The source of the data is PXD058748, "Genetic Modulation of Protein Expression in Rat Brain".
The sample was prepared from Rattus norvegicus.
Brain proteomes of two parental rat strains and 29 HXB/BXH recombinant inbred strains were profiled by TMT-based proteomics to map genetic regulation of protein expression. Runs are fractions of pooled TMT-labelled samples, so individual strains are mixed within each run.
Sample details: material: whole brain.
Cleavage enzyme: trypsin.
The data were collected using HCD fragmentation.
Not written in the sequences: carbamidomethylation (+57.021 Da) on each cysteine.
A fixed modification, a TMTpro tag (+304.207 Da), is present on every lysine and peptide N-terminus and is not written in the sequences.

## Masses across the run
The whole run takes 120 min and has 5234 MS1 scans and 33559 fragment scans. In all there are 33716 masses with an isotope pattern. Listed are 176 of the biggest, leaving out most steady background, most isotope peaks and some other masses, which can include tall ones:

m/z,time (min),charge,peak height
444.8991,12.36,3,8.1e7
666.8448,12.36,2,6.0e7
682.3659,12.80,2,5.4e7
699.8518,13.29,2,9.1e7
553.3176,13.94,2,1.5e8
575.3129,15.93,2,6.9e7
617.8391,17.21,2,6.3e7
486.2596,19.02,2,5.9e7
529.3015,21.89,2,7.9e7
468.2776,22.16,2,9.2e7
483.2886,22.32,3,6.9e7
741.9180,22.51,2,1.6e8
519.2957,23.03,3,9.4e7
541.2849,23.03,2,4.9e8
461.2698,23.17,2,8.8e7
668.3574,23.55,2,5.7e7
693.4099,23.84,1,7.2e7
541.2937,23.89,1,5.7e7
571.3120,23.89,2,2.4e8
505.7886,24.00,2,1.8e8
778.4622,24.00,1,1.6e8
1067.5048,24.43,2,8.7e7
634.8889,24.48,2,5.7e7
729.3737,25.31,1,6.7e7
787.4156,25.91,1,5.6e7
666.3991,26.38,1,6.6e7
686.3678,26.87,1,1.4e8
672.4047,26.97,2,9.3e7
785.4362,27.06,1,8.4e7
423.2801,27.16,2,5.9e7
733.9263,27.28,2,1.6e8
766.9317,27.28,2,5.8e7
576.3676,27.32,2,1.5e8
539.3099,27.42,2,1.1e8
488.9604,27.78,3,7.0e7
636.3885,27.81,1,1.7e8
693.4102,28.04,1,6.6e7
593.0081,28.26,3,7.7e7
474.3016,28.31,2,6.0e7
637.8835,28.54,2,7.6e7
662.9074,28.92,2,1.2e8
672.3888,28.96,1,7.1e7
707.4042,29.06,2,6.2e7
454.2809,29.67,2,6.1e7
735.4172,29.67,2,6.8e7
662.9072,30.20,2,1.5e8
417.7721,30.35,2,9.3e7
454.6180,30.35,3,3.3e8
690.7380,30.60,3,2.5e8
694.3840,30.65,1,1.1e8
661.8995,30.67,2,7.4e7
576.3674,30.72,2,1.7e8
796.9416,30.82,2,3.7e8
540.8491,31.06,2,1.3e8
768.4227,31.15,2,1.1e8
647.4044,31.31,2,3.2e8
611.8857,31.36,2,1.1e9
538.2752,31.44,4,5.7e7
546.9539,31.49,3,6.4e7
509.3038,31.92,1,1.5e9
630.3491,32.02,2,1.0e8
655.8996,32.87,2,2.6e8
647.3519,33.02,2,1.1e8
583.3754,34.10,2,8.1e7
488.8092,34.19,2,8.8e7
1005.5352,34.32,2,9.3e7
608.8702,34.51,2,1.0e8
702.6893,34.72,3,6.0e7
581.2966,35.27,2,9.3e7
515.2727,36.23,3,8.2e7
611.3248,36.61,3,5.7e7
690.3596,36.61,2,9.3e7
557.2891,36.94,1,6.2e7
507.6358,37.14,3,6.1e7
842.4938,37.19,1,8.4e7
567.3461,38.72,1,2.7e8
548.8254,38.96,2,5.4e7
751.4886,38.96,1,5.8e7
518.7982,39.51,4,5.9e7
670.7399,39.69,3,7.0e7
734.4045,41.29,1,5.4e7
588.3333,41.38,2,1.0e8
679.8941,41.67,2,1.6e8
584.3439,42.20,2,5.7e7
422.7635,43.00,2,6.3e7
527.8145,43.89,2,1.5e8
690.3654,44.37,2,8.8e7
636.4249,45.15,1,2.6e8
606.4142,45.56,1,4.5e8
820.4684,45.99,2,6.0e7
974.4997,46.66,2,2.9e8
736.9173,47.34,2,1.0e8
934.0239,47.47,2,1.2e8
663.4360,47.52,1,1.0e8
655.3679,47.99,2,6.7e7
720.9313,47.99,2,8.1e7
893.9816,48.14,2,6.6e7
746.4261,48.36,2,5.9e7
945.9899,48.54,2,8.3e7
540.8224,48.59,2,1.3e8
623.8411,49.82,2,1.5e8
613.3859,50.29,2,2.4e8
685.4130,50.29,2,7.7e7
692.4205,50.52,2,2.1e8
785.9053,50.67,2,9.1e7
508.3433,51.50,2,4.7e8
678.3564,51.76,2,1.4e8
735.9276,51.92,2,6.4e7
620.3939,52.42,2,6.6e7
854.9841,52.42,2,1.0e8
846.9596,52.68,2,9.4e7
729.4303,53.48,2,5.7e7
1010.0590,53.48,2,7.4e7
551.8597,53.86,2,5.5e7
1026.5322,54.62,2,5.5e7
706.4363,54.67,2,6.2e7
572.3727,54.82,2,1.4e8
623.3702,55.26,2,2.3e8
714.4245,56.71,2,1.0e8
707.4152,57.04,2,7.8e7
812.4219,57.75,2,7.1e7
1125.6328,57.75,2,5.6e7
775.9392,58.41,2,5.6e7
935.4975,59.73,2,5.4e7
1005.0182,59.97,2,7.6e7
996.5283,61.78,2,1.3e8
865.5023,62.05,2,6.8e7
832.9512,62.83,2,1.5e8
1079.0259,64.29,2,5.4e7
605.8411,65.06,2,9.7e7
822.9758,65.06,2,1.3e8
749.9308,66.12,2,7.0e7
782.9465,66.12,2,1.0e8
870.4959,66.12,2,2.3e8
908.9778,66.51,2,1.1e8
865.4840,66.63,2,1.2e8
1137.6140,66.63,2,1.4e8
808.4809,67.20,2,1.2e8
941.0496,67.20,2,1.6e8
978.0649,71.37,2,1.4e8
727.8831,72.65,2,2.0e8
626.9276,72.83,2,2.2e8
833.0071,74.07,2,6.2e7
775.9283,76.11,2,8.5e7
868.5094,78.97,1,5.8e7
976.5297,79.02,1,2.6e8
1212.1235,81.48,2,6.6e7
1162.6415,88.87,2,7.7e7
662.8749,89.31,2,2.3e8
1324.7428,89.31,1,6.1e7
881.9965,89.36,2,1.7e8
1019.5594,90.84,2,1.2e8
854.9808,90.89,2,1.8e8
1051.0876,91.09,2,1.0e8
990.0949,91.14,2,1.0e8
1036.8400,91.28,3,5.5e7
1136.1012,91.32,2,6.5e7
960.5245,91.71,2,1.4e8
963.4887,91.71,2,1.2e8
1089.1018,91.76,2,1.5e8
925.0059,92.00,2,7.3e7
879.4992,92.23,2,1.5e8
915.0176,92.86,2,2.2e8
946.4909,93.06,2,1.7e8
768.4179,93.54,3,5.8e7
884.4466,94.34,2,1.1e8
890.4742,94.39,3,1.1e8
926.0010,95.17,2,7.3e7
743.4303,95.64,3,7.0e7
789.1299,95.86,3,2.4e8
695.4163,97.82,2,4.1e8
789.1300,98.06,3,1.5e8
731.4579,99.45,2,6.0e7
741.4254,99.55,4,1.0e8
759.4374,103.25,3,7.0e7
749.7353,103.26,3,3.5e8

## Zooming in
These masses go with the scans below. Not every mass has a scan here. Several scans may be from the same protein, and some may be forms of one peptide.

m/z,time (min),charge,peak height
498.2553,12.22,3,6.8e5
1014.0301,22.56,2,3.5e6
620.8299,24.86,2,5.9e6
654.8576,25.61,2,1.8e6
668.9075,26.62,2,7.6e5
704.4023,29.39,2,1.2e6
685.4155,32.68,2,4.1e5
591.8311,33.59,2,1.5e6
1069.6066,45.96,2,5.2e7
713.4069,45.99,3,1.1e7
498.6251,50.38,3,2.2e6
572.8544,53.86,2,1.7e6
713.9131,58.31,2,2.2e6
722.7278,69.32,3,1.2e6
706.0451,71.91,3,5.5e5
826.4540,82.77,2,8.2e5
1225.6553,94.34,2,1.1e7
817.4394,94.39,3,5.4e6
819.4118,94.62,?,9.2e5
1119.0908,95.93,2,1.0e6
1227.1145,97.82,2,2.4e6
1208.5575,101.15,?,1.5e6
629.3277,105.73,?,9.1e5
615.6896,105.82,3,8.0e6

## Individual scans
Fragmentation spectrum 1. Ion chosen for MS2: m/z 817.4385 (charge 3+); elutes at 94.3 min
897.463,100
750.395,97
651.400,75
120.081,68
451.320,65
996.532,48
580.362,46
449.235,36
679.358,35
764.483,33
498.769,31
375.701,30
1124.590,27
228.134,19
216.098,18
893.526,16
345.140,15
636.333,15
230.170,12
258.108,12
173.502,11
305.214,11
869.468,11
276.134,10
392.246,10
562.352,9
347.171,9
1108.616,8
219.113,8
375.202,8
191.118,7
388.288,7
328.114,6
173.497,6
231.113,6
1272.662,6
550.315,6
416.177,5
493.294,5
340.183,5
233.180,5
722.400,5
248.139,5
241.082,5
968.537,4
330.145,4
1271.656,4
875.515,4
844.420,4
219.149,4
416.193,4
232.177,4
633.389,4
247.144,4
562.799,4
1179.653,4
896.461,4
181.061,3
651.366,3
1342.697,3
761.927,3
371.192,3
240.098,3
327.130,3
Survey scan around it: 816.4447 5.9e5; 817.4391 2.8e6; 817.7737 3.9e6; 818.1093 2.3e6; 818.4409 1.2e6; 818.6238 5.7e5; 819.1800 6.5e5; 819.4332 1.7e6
Labelled peaks:
120.081  imm F
191.118  int(AF-CO)
216.098  int(SQ)
219.113  int(AF)
219.149  int(FV-CO)
228.134  int(VQ)
240.098  int(QE-H2O)
247.144  int(FV)
248.139  int(QF-CO)
258.108  int(QE)
276.134  int(QF)
305.214  whole tag
327.130  int(SQE-H2O)
345.140  int(SQE)
347.171  int(QFA)
371.192  int(QEI)
375.202  int(FVQ)
392.246  b1
416.177  int(ASQE)
451.320  y1
493.294  b2
550.315  b3
562.352  y2-H2O
580.362  y2
633.389  y3-H2O
651.366  a4
651.400  y3
679.358  b4
722.400  a5
750.395  b5
764.483  y4
869.468  a6
875.515  y5-H2O
893.526  y5
897.463  b6
968.537  a7
996.532  b7
1108.616  y7
1124.590  b8
1179.653  y8
1271.656  b9
1272.662  b9 isotope
1342.697  b10
Likeliest peptide: STGEAFVQFASQEIAEK (prob. 99%)

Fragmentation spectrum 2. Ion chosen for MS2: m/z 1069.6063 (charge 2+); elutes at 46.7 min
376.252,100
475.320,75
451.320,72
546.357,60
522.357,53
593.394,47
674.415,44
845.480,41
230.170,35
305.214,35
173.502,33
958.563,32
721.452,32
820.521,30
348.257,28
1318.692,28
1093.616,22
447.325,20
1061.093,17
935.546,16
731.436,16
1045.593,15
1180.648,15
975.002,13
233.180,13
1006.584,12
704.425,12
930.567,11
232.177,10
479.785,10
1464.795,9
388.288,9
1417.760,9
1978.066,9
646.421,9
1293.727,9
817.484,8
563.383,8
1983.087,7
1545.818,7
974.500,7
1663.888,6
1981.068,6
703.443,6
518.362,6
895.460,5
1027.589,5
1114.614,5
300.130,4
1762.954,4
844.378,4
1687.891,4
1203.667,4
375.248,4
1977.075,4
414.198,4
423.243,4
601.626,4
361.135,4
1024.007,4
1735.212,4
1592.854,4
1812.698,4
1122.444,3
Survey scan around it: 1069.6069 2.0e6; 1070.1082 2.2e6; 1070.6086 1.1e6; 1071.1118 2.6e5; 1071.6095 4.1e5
Labelled peaks:
300.130  int(QGN)
305.214  whole tag
348.257  a1
361.135  int(SSAD)
376.252  b1
414.198  int(ADVQ)
447.325  a2
451.320  y1
475.320  b2
518.362  a3
522.357  y2
546.357  b3
593.394  y3
646.421  a4
674.415  b4
703.443  y4-H2O
704.425  y4-NH3
721.452  y4
731.436  b5
817.484  a6
820.521  y5
845.480  b6
930.567  a7
935.546  y6
958.563  b7
1006.584  y7
1027.589  b8-H2O
1045.593  b8
1061.093  p-NH3++
1093.616  y8
1114.614  b9-H2O
1180.648  y9
1203.667  b10
1293.727  y10
1318.692  b11
1417.760  b12
1464.795  y12
1545.818  b13
1592.854  y13
1663.888  y14
1687.891  b15
1762.954  y15
Likeliest peptide: AVAQGNLSSADVQAAK (prob. 99%)

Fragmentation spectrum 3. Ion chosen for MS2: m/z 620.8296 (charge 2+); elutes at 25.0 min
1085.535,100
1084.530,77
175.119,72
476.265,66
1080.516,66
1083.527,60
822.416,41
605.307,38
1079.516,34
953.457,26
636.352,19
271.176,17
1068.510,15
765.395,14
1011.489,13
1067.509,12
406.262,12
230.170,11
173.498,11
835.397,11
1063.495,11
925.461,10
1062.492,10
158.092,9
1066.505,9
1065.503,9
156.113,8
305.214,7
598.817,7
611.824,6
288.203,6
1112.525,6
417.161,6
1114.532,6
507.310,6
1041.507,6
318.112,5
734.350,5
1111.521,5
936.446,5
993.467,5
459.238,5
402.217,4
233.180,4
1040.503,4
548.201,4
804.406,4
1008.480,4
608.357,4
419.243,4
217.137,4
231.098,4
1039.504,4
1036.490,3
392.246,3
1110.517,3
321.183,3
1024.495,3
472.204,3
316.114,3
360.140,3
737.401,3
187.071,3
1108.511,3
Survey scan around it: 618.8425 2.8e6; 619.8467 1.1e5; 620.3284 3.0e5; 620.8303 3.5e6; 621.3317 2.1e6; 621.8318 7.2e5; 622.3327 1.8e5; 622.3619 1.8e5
Labelled peaks:
158.092  y1-NH3
175.119  y1
271.176  y2-NH3
288.203  y2
305.214  whole tag
316.114  int(EEG)
318.112  int(EGM)
360.140  int(TEE)
402.217  y3-NH3
406.262  b1
417.161  int(TEEG)
419.243  y3
459.238  y4-NH3
476.265  y4
507.310  b2
605.307  y5
608.357  a3
611.824  p-H2O++
636.352  b3
734.350  y6
737.401  a4
765.395  b4
804.406  b5-H2O
822.416  b5
835.397  y7
925.461  a6
953.457  b6
Likeliest peptide: TTEEGMIR (prob. 99%)

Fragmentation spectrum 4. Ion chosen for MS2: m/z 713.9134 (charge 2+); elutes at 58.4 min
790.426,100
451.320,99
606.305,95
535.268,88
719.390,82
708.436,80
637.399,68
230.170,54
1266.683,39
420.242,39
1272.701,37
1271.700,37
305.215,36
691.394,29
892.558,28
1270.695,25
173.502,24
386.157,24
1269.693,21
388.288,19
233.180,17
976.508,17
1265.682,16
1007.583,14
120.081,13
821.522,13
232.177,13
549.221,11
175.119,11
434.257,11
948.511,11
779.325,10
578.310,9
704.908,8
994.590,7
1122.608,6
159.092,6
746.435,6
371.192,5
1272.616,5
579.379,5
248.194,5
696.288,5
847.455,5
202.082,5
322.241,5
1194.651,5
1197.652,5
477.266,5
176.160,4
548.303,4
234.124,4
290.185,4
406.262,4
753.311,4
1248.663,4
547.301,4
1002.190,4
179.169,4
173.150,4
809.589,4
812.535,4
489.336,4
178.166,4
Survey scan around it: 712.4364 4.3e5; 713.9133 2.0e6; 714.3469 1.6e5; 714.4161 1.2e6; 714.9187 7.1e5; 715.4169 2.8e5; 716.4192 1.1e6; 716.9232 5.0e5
Labelled peaks:
159.092  imm W
305.215  whole tag
371.192  int(DAIA)
420.242  b1
451.320  y1
535.268  b2
578.310  a3
606.305  b3
637.399  y2
691.394  a4
704.908  p-H2O++
708.436  y3
719.390  b4
790.426  b5
821.522  y4
892.558  y5
948.511  a6
976.508  b6
1007.583  y6
Likeliest peptide: DDAIAWK (prob. 99%)

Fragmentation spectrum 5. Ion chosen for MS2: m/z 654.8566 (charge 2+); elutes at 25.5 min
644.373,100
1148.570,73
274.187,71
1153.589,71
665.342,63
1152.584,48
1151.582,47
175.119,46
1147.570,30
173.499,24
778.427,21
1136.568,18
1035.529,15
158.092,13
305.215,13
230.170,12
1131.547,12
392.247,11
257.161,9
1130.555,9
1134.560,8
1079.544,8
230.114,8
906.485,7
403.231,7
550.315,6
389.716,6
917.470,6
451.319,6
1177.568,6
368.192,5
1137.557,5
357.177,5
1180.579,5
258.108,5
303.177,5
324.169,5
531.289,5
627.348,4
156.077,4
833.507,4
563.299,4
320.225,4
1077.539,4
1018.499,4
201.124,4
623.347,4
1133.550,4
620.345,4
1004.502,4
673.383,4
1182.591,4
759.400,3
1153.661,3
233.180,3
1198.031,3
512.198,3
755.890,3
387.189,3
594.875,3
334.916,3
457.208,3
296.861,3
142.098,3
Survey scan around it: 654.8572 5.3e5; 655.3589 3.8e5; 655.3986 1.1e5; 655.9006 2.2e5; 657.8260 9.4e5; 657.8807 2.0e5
Labelled peaks:
158.092  y1-NH3
175.119  y1
230.114  int(QE-CO)
257.161  y2-NH3
258.108  int(QE)
274.187  y2
305.215  whole tag
357.177  int(DLQ)
387.189  int(ASDL)
392.247  b1
403.231  y3
531.289  y4
550.315  b3
627.348  y5-NH3
644.373  y5
665.342  b4
759.400  y6
778.427  b5
906.485  b6
917.470  y8
1018.499  b7-NH3
1035.529  b7
Likeliest peptide: SASDLQEVR (prob. 99%)

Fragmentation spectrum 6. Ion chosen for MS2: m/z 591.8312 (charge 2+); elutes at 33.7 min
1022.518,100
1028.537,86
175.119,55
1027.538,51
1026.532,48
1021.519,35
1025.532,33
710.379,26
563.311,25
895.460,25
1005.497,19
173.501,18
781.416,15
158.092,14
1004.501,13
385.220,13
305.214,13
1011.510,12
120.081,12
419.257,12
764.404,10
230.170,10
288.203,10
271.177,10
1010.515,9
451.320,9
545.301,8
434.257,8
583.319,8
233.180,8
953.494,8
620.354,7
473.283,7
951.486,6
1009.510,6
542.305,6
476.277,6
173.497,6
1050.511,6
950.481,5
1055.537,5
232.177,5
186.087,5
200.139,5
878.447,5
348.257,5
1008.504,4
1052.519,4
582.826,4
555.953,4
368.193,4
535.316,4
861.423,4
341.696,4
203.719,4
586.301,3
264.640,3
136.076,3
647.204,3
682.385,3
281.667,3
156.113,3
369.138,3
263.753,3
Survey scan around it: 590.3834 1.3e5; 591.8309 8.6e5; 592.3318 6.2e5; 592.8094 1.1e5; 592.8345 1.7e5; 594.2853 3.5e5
Labelled peaks:
120.081  imm F
158.092  y1-NH3
175.119  y1
271.177  y2-NH3
288.203  y2
305.214  whole tag
385.220  y3-NH3
419.257  b1
473.283  y4
476.277  b2
535.316  a3
545.301  b3-H2O
563.311  b3
582.826  p-H2O++
583.319  p-NH3++
620.354  y5
682.385  a4
710.379  b4
764.404  y7
781.416  b5
895.460  b6
Likeliest peptide: NGSFANLR (prob. 99%)

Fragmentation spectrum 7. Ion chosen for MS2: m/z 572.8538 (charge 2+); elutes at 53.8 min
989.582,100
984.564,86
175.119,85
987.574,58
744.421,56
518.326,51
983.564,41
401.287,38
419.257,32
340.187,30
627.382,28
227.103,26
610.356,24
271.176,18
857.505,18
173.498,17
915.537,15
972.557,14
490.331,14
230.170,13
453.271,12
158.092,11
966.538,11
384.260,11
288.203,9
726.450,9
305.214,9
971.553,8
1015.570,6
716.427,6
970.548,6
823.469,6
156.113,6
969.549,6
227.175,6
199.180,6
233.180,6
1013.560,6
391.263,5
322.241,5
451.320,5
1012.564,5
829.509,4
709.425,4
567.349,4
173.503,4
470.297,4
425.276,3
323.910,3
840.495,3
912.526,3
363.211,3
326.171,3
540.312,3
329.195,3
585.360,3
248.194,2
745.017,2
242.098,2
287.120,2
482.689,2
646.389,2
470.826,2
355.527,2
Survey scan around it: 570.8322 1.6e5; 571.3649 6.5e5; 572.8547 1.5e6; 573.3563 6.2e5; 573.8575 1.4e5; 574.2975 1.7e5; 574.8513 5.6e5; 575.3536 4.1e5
Labelled peaks:
158.092  y1-NH3
175.119  y1
199.180  int(IL-CO)
227.103  int(PE)
227.175  int(IL)
271.176  y2-NH3
288.203  y2
305.214  whole tag
326.171  int(VPE)
340.187  int(PEI)
384.260  y3-NH3
391.263  a1
401.287  y3
419.257  b1
453.271  int(PEIL)
490.331  a2
518.326  b2
610.356  y5-NH3
627.382  y5
709.425  y6-NH3
716.427  a4
726.450  y6
744.421  b4
829.509  a5
857.505  b5
Likeliest peptide: NVPEILR (prob. 95%)

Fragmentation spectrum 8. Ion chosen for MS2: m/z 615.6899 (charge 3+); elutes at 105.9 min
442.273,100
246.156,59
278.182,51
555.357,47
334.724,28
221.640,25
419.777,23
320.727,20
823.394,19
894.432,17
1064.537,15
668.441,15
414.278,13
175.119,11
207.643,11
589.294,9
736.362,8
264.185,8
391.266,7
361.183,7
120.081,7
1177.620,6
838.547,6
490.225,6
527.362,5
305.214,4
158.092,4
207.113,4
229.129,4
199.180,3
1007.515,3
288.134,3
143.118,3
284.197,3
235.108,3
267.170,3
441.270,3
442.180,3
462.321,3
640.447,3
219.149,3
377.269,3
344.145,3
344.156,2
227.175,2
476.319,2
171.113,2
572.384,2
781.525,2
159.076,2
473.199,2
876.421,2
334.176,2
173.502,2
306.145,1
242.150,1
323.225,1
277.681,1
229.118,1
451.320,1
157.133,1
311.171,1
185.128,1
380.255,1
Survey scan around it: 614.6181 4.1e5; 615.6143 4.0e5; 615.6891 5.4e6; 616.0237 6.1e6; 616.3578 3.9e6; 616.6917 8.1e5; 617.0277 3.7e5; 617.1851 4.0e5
Labelled peaks:
120.081  imm F
143.118  int(LG-CO)
157.133  int(LA-CO)
158.092  y1-NH3
159.076  int(AS)
171.113  int(LG)
175.119  y1
185.128  int(LA)
199.180  int(LL-CO)
207.113  int(SF-CO)
221.640  b1++
227.175  int(LL)
229.118  int(VE)
229.129  y2-NH3
235.108  int(SF)
242.150  int(GLA)
246.156  y2
278.182  b2++
284.197  int(LLG)
288.134  int(ASF-H2O)
305.214  whole tag
306.145  int(ASF)
334.176  int(SFV)
334.724  b3++
344.145  int(VED)
344.156  y3-NH3
361.183  y3
391.266  b4++
414.278  a1
419.777  b5++
442.273  b1
473.199  y4-NH3
476.319  b6++
490.225  y4
527.362  a2
555.357  b2
589.294  y5
640.447  a3
668.441  b3
736.362  y6
781.525  b4
823.394  y7
838.547  b5
876.421  y8-H2O
894.432  y8
1007.515  y9
1064.537  y10
1177.620  y11
Likeliest peptide: HLLLGLASFVEDAR (prob. 99%)

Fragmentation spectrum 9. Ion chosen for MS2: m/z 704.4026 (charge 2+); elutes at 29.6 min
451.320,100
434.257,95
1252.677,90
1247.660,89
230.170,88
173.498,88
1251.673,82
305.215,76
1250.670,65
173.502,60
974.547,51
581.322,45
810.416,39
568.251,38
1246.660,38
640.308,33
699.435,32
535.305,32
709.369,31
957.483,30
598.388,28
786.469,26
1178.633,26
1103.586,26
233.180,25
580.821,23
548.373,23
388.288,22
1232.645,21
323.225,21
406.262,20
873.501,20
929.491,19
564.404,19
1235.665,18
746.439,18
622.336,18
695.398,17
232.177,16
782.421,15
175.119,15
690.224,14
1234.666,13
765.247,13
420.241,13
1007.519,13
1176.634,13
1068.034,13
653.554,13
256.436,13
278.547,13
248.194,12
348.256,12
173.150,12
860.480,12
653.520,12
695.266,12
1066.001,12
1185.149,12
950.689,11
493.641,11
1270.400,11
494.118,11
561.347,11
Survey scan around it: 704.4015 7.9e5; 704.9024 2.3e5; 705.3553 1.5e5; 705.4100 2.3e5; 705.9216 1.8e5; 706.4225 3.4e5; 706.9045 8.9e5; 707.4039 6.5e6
Labelled peaks:
305.215  whole tag
406.262  a1
434.257  b1
451.320  y1
535.305  b2
598.388  y2
622.336  b3
695.398  p-H2O++
699.435  y3
709.369  b4
782.421  a5
786.469  y4
810.416  b5
873.501  y5
929.491  a6
957.483  b6
974.547  y6
Likeliest peptide: ETSSTFK (prob. 99%)

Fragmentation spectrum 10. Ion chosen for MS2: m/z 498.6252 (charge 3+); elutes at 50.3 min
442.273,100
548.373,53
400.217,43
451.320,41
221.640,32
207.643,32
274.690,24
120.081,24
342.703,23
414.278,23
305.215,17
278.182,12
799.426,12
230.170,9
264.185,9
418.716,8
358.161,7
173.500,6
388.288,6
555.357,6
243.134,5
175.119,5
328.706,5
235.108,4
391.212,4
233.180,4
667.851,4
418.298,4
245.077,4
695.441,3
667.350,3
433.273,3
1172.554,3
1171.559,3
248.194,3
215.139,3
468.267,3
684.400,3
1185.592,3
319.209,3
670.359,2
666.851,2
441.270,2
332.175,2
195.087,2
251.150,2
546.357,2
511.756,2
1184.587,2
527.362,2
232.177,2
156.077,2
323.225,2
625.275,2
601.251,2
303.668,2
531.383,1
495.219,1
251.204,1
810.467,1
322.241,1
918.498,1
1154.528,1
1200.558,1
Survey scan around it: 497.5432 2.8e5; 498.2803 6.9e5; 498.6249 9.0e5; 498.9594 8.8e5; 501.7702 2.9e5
Labelled peaks:
120.081  imm F
215.139  int(LE-CO)
221.640  b1++
243.134  int(LE)
245.077  int(ED)
274.690  y2++
278.182  b2++
305.215  whole tag
342.703  b3++
358.161  int(LED)
391.212  b4-H2O++
400.217  b4++
414.278  a1
442.273  b1
451.320  y1
527.362  a2
548.373  y2
555.357  b2
684.400  b3
695.441  y3
799.426  b4
810.467  y4
Likeliest peptide: HLEDFPK (prob. 99%)

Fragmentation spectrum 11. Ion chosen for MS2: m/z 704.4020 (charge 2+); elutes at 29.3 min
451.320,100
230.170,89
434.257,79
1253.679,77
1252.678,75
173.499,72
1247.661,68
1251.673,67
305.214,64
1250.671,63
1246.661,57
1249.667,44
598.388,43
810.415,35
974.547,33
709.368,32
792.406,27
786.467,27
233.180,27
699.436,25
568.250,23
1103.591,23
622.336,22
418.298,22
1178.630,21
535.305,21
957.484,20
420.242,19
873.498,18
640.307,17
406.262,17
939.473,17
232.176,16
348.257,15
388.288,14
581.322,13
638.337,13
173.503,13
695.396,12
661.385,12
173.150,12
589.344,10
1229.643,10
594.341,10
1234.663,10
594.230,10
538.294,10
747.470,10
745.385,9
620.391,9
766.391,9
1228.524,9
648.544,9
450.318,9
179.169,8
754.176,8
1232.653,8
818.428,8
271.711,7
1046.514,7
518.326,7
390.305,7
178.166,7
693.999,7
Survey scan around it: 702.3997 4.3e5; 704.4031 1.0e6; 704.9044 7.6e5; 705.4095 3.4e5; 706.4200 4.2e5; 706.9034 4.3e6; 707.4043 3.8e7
Same precursor as scan 9 and at about the same time. Shared peaks include that scan's b5, b6, y1, y2, y3, y4, y5 and y6.
Labelled peaks:
305.214  whole tag
406.262  a1
434.257  b1
451.320  y1
535.305  b2
594.341  a3
598.388  y2
622.336  b3
695.396  p-H2O++
699.436  y3
709.368  b4
786.467  y4
792.406  b5-H2O
810.415  b5
873.498  y5
939.473  b6-H2O
957.484  b6
974.547  y6
Likeliest peptide: ETSSTFK (prob. 99%)

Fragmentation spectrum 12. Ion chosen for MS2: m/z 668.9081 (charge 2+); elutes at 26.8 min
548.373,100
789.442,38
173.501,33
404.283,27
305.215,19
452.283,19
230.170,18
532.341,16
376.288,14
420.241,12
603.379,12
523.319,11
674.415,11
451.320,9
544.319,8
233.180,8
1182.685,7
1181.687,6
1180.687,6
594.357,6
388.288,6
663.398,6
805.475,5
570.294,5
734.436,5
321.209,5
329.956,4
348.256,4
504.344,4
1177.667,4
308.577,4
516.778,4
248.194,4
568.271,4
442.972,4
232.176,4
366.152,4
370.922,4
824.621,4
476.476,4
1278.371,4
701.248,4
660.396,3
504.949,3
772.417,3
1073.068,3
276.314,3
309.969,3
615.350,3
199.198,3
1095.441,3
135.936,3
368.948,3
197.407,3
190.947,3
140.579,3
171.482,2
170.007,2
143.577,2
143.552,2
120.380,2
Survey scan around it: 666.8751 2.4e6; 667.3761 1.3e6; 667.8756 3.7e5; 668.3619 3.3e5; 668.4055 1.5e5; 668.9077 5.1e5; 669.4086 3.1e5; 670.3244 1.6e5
Labelled peaks:
305.215  whole tag
376.288  a1
404.283  b1
451.320  y1
504.344  a2
532.341  b2
548.373  y2
603.379  b3
660.396  p-NH3++
663.398  y3
674.415  b4
734.436  y4
772.417  b5-NH3
789.442  b5
805.475  y5
Likeliest peptide: VQAADPK (prob. 99%)

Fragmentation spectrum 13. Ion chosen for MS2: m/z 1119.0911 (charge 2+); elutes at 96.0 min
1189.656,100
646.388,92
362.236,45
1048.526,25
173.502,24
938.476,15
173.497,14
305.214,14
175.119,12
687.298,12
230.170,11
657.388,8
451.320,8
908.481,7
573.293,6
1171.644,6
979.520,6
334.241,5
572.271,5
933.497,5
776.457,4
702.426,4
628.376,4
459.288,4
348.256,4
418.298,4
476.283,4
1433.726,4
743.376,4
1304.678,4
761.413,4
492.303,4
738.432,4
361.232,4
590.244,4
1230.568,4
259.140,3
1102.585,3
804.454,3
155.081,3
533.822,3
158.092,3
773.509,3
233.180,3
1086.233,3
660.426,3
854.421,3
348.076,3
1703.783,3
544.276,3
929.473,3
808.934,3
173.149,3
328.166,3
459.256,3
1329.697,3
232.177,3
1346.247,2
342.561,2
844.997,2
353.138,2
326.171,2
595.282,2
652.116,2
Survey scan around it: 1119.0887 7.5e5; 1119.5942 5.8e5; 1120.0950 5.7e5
Labelled peaks:
158.092  y1-NH3
175.119  y1
259.140  y2-NH3
305.214  whole tag
326.171  int(DPL)
334.241  a1
362.236  b1
459.256  y4-NH3
459.288  b2
476.283  y4
544.276  int(PLAFD)
572.271  int(PPTFE)
590.244  int(PTFED)
628.376  y6-H2O
646.388  y6
657.388  b4
687.298  int(PPTFED)
761.413  y7
776.457  a5
804.454  b5
908.481  y8
929.473  y17-H2O++
933.497  b6
938.476  y17++
979.520  y9
1048.526  b7
1171.644  y11-H2O
1189.656  y11
1304.678  y12
1329.697  b10
1433.726  y13
Likeliest peptide: GPPTFEDPLAFDGLSLTR (prob. 99%)

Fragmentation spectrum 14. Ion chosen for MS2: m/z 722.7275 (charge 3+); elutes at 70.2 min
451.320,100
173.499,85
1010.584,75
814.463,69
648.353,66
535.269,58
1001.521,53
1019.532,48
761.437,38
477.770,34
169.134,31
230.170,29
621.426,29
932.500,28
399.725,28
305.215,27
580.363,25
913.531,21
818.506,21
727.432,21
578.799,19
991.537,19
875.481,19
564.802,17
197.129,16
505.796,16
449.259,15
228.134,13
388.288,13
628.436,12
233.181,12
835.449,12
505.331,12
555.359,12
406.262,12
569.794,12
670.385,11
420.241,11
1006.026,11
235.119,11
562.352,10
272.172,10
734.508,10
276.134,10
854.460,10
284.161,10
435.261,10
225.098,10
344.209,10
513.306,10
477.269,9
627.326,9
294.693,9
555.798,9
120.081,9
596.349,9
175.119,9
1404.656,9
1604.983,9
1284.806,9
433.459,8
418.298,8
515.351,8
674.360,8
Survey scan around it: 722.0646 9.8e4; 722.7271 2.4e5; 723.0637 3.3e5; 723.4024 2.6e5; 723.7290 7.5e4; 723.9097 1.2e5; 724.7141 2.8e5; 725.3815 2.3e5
Labelled peaks:
120.081  imm F
169.134  int(PV-CO)
197.129  int(PV)
225.098  int(SH)
228.134  int(LN)
235.119  int(HP)
284.161  int(PVS)
305.215  whole tag
420.241  b1
451.320  y1
505.796  y6++
535.269  b2
562.352  y2-H2O
569.794  b8-H2O++
578.799  b8++
580.363  y2
627.326  b9++
648.353  b3
727.432  y3
761.437  b4
814.463  y4
875.481  b5
913.531  y5
932.500  b6
991.537  a7
1001.521  b7-H2O
1010.584  y6
1019.532  b7
Likeliest peptide: DDILNGSHPVSFEK (prob. 99%)

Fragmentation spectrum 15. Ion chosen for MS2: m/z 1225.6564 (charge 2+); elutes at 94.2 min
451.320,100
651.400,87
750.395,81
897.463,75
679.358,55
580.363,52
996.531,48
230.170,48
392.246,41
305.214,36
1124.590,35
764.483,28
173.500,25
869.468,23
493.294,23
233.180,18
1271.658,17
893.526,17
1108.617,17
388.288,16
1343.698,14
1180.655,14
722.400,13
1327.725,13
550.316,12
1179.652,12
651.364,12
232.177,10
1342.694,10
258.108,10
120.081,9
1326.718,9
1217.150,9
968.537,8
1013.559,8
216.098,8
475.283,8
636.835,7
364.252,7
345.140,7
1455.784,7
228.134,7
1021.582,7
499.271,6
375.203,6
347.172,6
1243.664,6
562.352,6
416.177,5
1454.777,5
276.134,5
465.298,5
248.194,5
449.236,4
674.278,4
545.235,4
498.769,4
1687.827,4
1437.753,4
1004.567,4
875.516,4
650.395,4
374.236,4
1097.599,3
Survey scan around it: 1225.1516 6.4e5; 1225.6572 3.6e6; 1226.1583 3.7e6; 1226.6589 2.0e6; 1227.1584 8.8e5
Same neutral mass as scan 1, at another charge and at about the same time. The peaks in common include scan 1's b10, y1, y2, y3, y4, y5, y7 and y8.
Labelled peaks:
120.081  imm F
216.098  int(SQ)
228.134  int(VQ)
258.108  int(QE)
276.134  int(QF)
305.214  whole tag
345.140  int(SQE)
347.172  int(QFA)
364.252  a1
375.203  int(FVQ)
392.246  b1
416.177  int(ASQE)
451.320  y1
465.298  a2
475.283  b2-H2O
493.294  b2
550.316  b3
562.352  y2-H2O
580.363  y2
651.364  a4
651.400  y3
679.358  b4
722.400  a5
750.395  b5
764.483  y4
869.468  a6
875.516  y5-H2O
893.526  y5
897.463  b6
968.537  a7
996.531  b7
1004.567  y6-NH3
1021.582  y6
1108.617  y7
1124.590  b8
1179.652  y8
1180.655  y8 isotope
1217.150  p-NH3++
1243.664  a9
1271.658  b9
1326.718  y9
1327.725  y9 isotope
1342.694  b10
1343.698  b10 isotope
1437.753  y10-NH3
1454.777  y10
1455.784  y10 isotope
Likeliest peptide: STGEAFVQFASQEIAEK (prob. 99%)

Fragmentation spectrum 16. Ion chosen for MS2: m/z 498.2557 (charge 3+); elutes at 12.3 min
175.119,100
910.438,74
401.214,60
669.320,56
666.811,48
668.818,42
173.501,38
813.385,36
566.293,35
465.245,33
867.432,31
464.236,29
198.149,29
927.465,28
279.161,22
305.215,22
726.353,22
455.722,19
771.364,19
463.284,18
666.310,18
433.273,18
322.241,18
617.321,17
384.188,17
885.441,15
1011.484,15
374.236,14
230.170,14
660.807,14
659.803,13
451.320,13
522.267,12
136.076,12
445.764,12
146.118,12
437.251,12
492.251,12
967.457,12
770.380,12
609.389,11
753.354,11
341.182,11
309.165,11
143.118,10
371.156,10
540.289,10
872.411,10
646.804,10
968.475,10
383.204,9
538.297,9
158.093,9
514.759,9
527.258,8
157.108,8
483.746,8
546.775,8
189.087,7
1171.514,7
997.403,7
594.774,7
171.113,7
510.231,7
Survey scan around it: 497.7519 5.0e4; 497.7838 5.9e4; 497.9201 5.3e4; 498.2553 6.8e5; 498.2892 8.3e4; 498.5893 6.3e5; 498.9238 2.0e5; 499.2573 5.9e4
Labelled peaks:
157.108  y1-H2O
158.093  y1-NH3
175.119  y1
279.161  y4++
305.215  whole tag
371.156  int(PSGE)
383.204  y3-H2O
384.188  y3-NH3
401.214  y3
437.251  a1
455.722  y8-NH3++
464.236  y8++
465.245  b1
492.251  p-H2O+++
514.759  y9++
527.258  int(PSGER)
538.297  a2
540.289  y4-NH3
546.775  b7++
566.293  b2
726.353  y6-NH3
813.385  y7-NH3
910.438  y8-NH3
927.465  y8
1011.484  y9-NH3
Likeliest peptide: CTPSGERPER (prob. 98%)

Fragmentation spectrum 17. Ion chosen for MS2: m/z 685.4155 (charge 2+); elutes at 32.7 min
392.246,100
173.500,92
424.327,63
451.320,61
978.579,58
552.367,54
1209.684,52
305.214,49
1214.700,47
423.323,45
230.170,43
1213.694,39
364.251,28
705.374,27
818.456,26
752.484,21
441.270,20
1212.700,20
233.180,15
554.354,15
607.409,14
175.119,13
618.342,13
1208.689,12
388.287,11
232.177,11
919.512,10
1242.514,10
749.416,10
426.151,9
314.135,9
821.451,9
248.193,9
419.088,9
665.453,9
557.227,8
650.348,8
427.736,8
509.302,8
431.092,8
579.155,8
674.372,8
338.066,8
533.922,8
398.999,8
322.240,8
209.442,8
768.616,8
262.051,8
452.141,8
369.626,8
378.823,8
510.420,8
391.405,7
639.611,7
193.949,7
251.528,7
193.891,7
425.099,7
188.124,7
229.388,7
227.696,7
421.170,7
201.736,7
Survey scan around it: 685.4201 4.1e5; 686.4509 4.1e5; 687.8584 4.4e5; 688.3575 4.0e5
Labelled peaks:
305.214  whole tag
314.135  int(PES)
364.251  a1
392.246  b1
441.270  y5++
451.320  y1
552.367  y2
618.342  b3
665.453  y3
705.374  b4
752.484  y4
818.456  b5
919.512  b6
978.579  y6
Likeliest peptide: SPESITK (prob. 85%)

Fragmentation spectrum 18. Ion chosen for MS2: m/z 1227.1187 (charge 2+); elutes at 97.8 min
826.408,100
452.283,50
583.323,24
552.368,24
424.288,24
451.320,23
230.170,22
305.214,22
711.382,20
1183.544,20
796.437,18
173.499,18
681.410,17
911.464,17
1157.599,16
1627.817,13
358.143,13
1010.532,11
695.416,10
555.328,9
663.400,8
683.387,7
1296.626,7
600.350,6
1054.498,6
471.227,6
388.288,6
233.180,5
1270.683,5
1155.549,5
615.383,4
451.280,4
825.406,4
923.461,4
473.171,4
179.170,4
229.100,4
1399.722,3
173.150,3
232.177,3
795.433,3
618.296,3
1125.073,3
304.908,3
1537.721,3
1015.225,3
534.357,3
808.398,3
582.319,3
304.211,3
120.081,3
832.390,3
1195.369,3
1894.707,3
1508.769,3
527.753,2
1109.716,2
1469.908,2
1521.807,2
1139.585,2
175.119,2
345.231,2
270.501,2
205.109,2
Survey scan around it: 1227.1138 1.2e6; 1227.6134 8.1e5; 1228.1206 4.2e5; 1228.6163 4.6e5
Labelled peaks:
120.081  imm F
229.100  int(PM)
305.214  whole tag
358.143  int(PME)
424.288  a1
451.320  y1
452.283  b1
471.227  int(PMEI)
473.171  int(DPME)
534.357  y2-H2O
552.368  y2
555.328  a2
583.323  b2
618.296  int(PMEIF)
663.400  y3-H2O
681.410  y3
683.387  a3
711.382  b3
796.437  y4
808.398  b4-H2O
826.408  b4
911.464  y5
923.461  b5
1010.532  y6
1054.498  b6
1139.585  y7-H2O
1155.549  a7
1157.599  y7
1183.544  b7
1270.683  y8
1296.626  b8
1399.722  y9
1627.817  y11
Likeliest peptide: FMQDPMEIFVDDETK (prob. 99%)

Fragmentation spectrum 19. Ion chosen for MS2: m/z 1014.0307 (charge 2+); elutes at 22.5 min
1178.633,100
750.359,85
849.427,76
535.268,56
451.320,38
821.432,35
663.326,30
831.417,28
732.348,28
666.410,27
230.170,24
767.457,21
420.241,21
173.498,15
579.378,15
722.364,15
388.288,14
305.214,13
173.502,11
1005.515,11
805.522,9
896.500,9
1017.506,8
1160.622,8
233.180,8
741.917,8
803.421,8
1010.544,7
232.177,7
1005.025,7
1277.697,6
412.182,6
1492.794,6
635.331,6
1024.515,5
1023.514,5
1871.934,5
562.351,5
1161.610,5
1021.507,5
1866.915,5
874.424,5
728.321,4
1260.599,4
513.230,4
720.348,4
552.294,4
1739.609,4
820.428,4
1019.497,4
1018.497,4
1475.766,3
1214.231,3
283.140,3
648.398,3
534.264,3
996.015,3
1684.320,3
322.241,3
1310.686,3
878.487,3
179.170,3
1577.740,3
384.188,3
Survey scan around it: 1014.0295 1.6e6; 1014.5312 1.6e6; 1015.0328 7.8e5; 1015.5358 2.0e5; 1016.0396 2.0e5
Labelled peaks:
283.140  int(PAN)
305.214  whole tag
412.182  int(PANE)
420.241  b1
451.320  y1
513.230  int(PANET)
535.268  b2
562.351  y2-NH3
579.378  y2
635.331  a3
648.398  y3-H2O
663.326  b3
666.410  y3
722.364  a4
732.348  b4-H2O
750.359  b4
767.457  y4
821.432  a5
831.417  b5-H2O
849.427  b5
878.487  y5-H2O
896.500  y5
1005.025  p-H2O++
1005.515  p-NH3++
1010.544  y6
1160.622  y8-H2O
1161.610  y8-NH3
1178.633  y8
1260.599  b9
1277.697  y9
1475.766  y11-NH3
1492.794  y11
Likeliest peptide: DDQSVPANETSQK (prob. 99%)

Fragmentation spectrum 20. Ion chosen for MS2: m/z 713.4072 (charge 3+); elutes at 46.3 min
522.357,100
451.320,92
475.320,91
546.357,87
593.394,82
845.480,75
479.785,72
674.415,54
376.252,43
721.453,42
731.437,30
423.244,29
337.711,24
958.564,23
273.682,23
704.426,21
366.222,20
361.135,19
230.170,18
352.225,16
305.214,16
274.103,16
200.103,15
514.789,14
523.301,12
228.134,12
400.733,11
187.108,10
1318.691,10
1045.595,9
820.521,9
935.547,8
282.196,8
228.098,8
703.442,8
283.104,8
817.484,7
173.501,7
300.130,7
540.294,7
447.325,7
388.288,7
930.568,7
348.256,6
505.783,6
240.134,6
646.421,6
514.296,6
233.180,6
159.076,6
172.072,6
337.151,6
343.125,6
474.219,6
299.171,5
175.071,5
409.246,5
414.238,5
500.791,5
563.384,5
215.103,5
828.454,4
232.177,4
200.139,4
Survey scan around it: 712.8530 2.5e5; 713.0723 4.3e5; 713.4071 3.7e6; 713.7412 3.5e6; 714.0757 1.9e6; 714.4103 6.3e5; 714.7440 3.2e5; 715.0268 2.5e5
Same neutral mass as scan 2, in a different charge state and at about the same time. Recurring here: scan 2's b8, b11, y1, y2, y3, y4, y5 and y6.
Labelled peaks:
159.076  int(SA)
172.072  int(GN)
175.071  int(SS)
187.108  int(DV-CO)
200.103  int(AQ)
200.139  int(NL-CO)
215.103  int(DV)
228.134  int(NL)
274.103  int(SAD)
299.171  int(VAQ)
300.130  int(QGN)
305.214  whole tag
348.256  a1
361.135  int(SSAD)
376.252  b1
447.325  a2
451.320  y1
475.320  b2
522.357  y2
546.357  b3
593.394  y3
646.421  a4
674.415  b4
703.442  y4-H2O
704.426  y4-NH3
721.453  y4
731.437  b5
817.484  a6
820.521  y5
828.454  b6-NH3
845.480  b6
930.568  a7
935.547  y6
958.564  b7
1045.595  b8
1318.691  b11
Likeliest peptide: AVAQGNLSSADVQAAK (prob. 99%)

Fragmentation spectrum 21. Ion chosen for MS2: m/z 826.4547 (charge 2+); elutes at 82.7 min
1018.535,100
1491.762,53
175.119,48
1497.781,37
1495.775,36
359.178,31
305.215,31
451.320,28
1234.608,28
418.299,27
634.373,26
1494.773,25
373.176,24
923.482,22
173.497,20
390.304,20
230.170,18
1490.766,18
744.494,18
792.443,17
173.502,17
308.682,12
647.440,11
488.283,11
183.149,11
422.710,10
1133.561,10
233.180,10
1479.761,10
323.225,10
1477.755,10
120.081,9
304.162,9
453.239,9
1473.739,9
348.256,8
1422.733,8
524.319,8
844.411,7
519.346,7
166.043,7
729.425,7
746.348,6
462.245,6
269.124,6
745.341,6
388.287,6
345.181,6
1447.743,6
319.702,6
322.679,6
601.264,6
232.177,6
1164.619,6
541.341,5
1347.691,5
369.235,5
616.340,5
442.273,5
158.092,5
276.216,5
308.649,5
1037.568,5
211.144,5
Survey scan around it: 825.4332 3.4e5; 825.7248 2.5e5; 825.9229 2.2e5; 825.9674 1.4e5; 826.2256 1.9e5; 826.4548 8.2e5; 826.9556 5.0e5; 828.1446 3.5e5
Labelled peaks:
158.092  y1-NH3
175.119  y1
304.162  y2
305.215  whole tag
390.304  a1
418.299  b1
488.283  y4
519.346  b2
616.340  y5
634.373  b3
729.425  y6
792.443  b5
923.482  b6
1018.535  y9
1133.561  y10
1164.619  b8
1234.608  y11
Likeliest peptide: ITDGTMLQAIER (prob. 99%)

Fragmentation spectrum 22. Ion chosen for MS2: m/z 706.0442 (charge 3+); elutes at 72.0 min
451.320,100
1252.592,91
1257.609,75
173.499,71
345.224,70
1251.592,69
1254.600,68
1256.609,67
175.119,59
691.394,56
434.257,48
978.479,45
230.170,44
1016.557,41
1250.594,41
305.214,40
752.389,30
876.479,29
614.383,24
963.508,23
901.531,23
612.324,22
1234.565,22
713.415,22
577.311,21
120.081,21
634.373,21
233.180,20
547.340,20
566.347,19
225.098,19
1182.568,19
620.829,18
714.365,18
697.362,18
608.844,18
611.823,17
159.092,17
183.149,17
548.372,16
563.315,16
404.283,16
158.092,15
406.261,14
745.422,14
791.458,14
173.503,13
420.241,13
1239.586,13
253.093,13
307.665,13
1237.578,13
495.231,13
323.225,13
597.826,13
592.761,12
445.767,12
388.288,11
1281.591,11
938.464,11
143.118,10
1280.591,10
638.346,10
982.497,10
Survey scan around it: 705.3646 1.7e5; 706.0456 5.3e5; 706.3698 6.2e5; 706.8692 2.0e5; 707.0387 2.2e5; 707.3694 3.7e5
Labelled peaks:
120.081  imm F
305.214  whole tag
406.261  a1
434.257  b1
451.320  y1
547.340  b2
566.347  y2
577.311  b8++
611.823  b9-H2O++
612.324  b9-H2O++ isotope
620.829  b9++
634.373  b3
691.394  b4
713.415  y3
876.479  y4
901.531  b6
963.508  y5
1016.557  b7
Likeliest peptide: ELSGPIDHSYFDK (prob. 99%)

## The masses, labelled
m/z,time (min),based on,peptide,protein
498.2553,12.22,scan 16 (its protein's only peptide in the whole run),CTPSGERPER,Map7d1 (rests on one peptide)
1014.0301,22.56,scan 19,DDQSVPANETSQK,Mrps31
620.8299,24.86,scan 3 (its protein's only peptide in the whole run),TTEEGMIR,Gria1 (or a close relative) (rests on one peptide)
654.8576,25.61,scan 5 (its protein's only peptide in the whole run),SASDLQEVR,Zzef1 (rests on one peptide)
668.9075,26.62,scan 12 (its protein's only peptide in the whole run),VQAADPK,Gatc (rests on one peptide)
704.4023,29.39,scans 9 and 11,ETSSTFK,Ranbp2
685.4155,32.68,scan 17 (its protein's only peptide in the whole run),SPESITK,F3 (rests on one peptide)
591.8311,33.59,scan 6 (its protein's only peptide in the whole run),NGSFANLR,Sms (rests on one peptide)
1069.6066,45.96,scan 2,AVAQGNLSSADVQAAK,Uqcrc2
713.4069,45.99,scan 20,AVAQGNLSSADVQAAK,Uqcrc2
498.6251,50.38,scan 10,HLEDFPK,Mrps31
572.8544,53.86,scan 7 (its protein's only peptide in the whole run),NVPEILR,Vps13c (rests on one peptide)
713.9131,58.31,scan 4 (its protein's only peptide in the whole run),DDAIAWK,Plekhb1 (rests on one peptide)
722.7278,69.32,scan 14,DDILNGSHPVSFEK,Tln2
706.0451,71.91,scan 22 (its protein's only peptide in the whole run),ELSGPIDHSYFDK,Prkg2 (rests on one peptide)
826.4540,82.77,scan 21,ITDGTMLQAIER,Copg2
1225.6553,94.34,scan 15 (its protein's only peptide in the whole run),STGEAFVQFASQEIAEK,Hnrnph1 (or a close relative) (rests on one peptide)
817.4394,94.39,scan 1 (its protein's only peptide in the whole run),STGEAFVQFASQEIAEK,Hnrnph1 (or a close relative) (rests on one peptide)
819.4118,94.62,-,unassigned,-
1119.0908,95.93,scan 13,GPPTFEDPLAFDGLSLTR,Evi5l
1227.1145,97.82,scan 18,FMQDPMEIFVDDETK,Ddx39b
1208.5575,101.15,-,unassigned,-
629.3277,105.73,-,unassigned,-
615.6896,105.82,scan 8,HLLLGLASFVEDAR,Cars2

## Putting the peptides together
- Scans 10 and 19: 2 peptides of Small ribosomal subunit protein mS31 (Mrps31, B0BN56). These scans cover residues 62-74 and 328-334 of its 387 residues.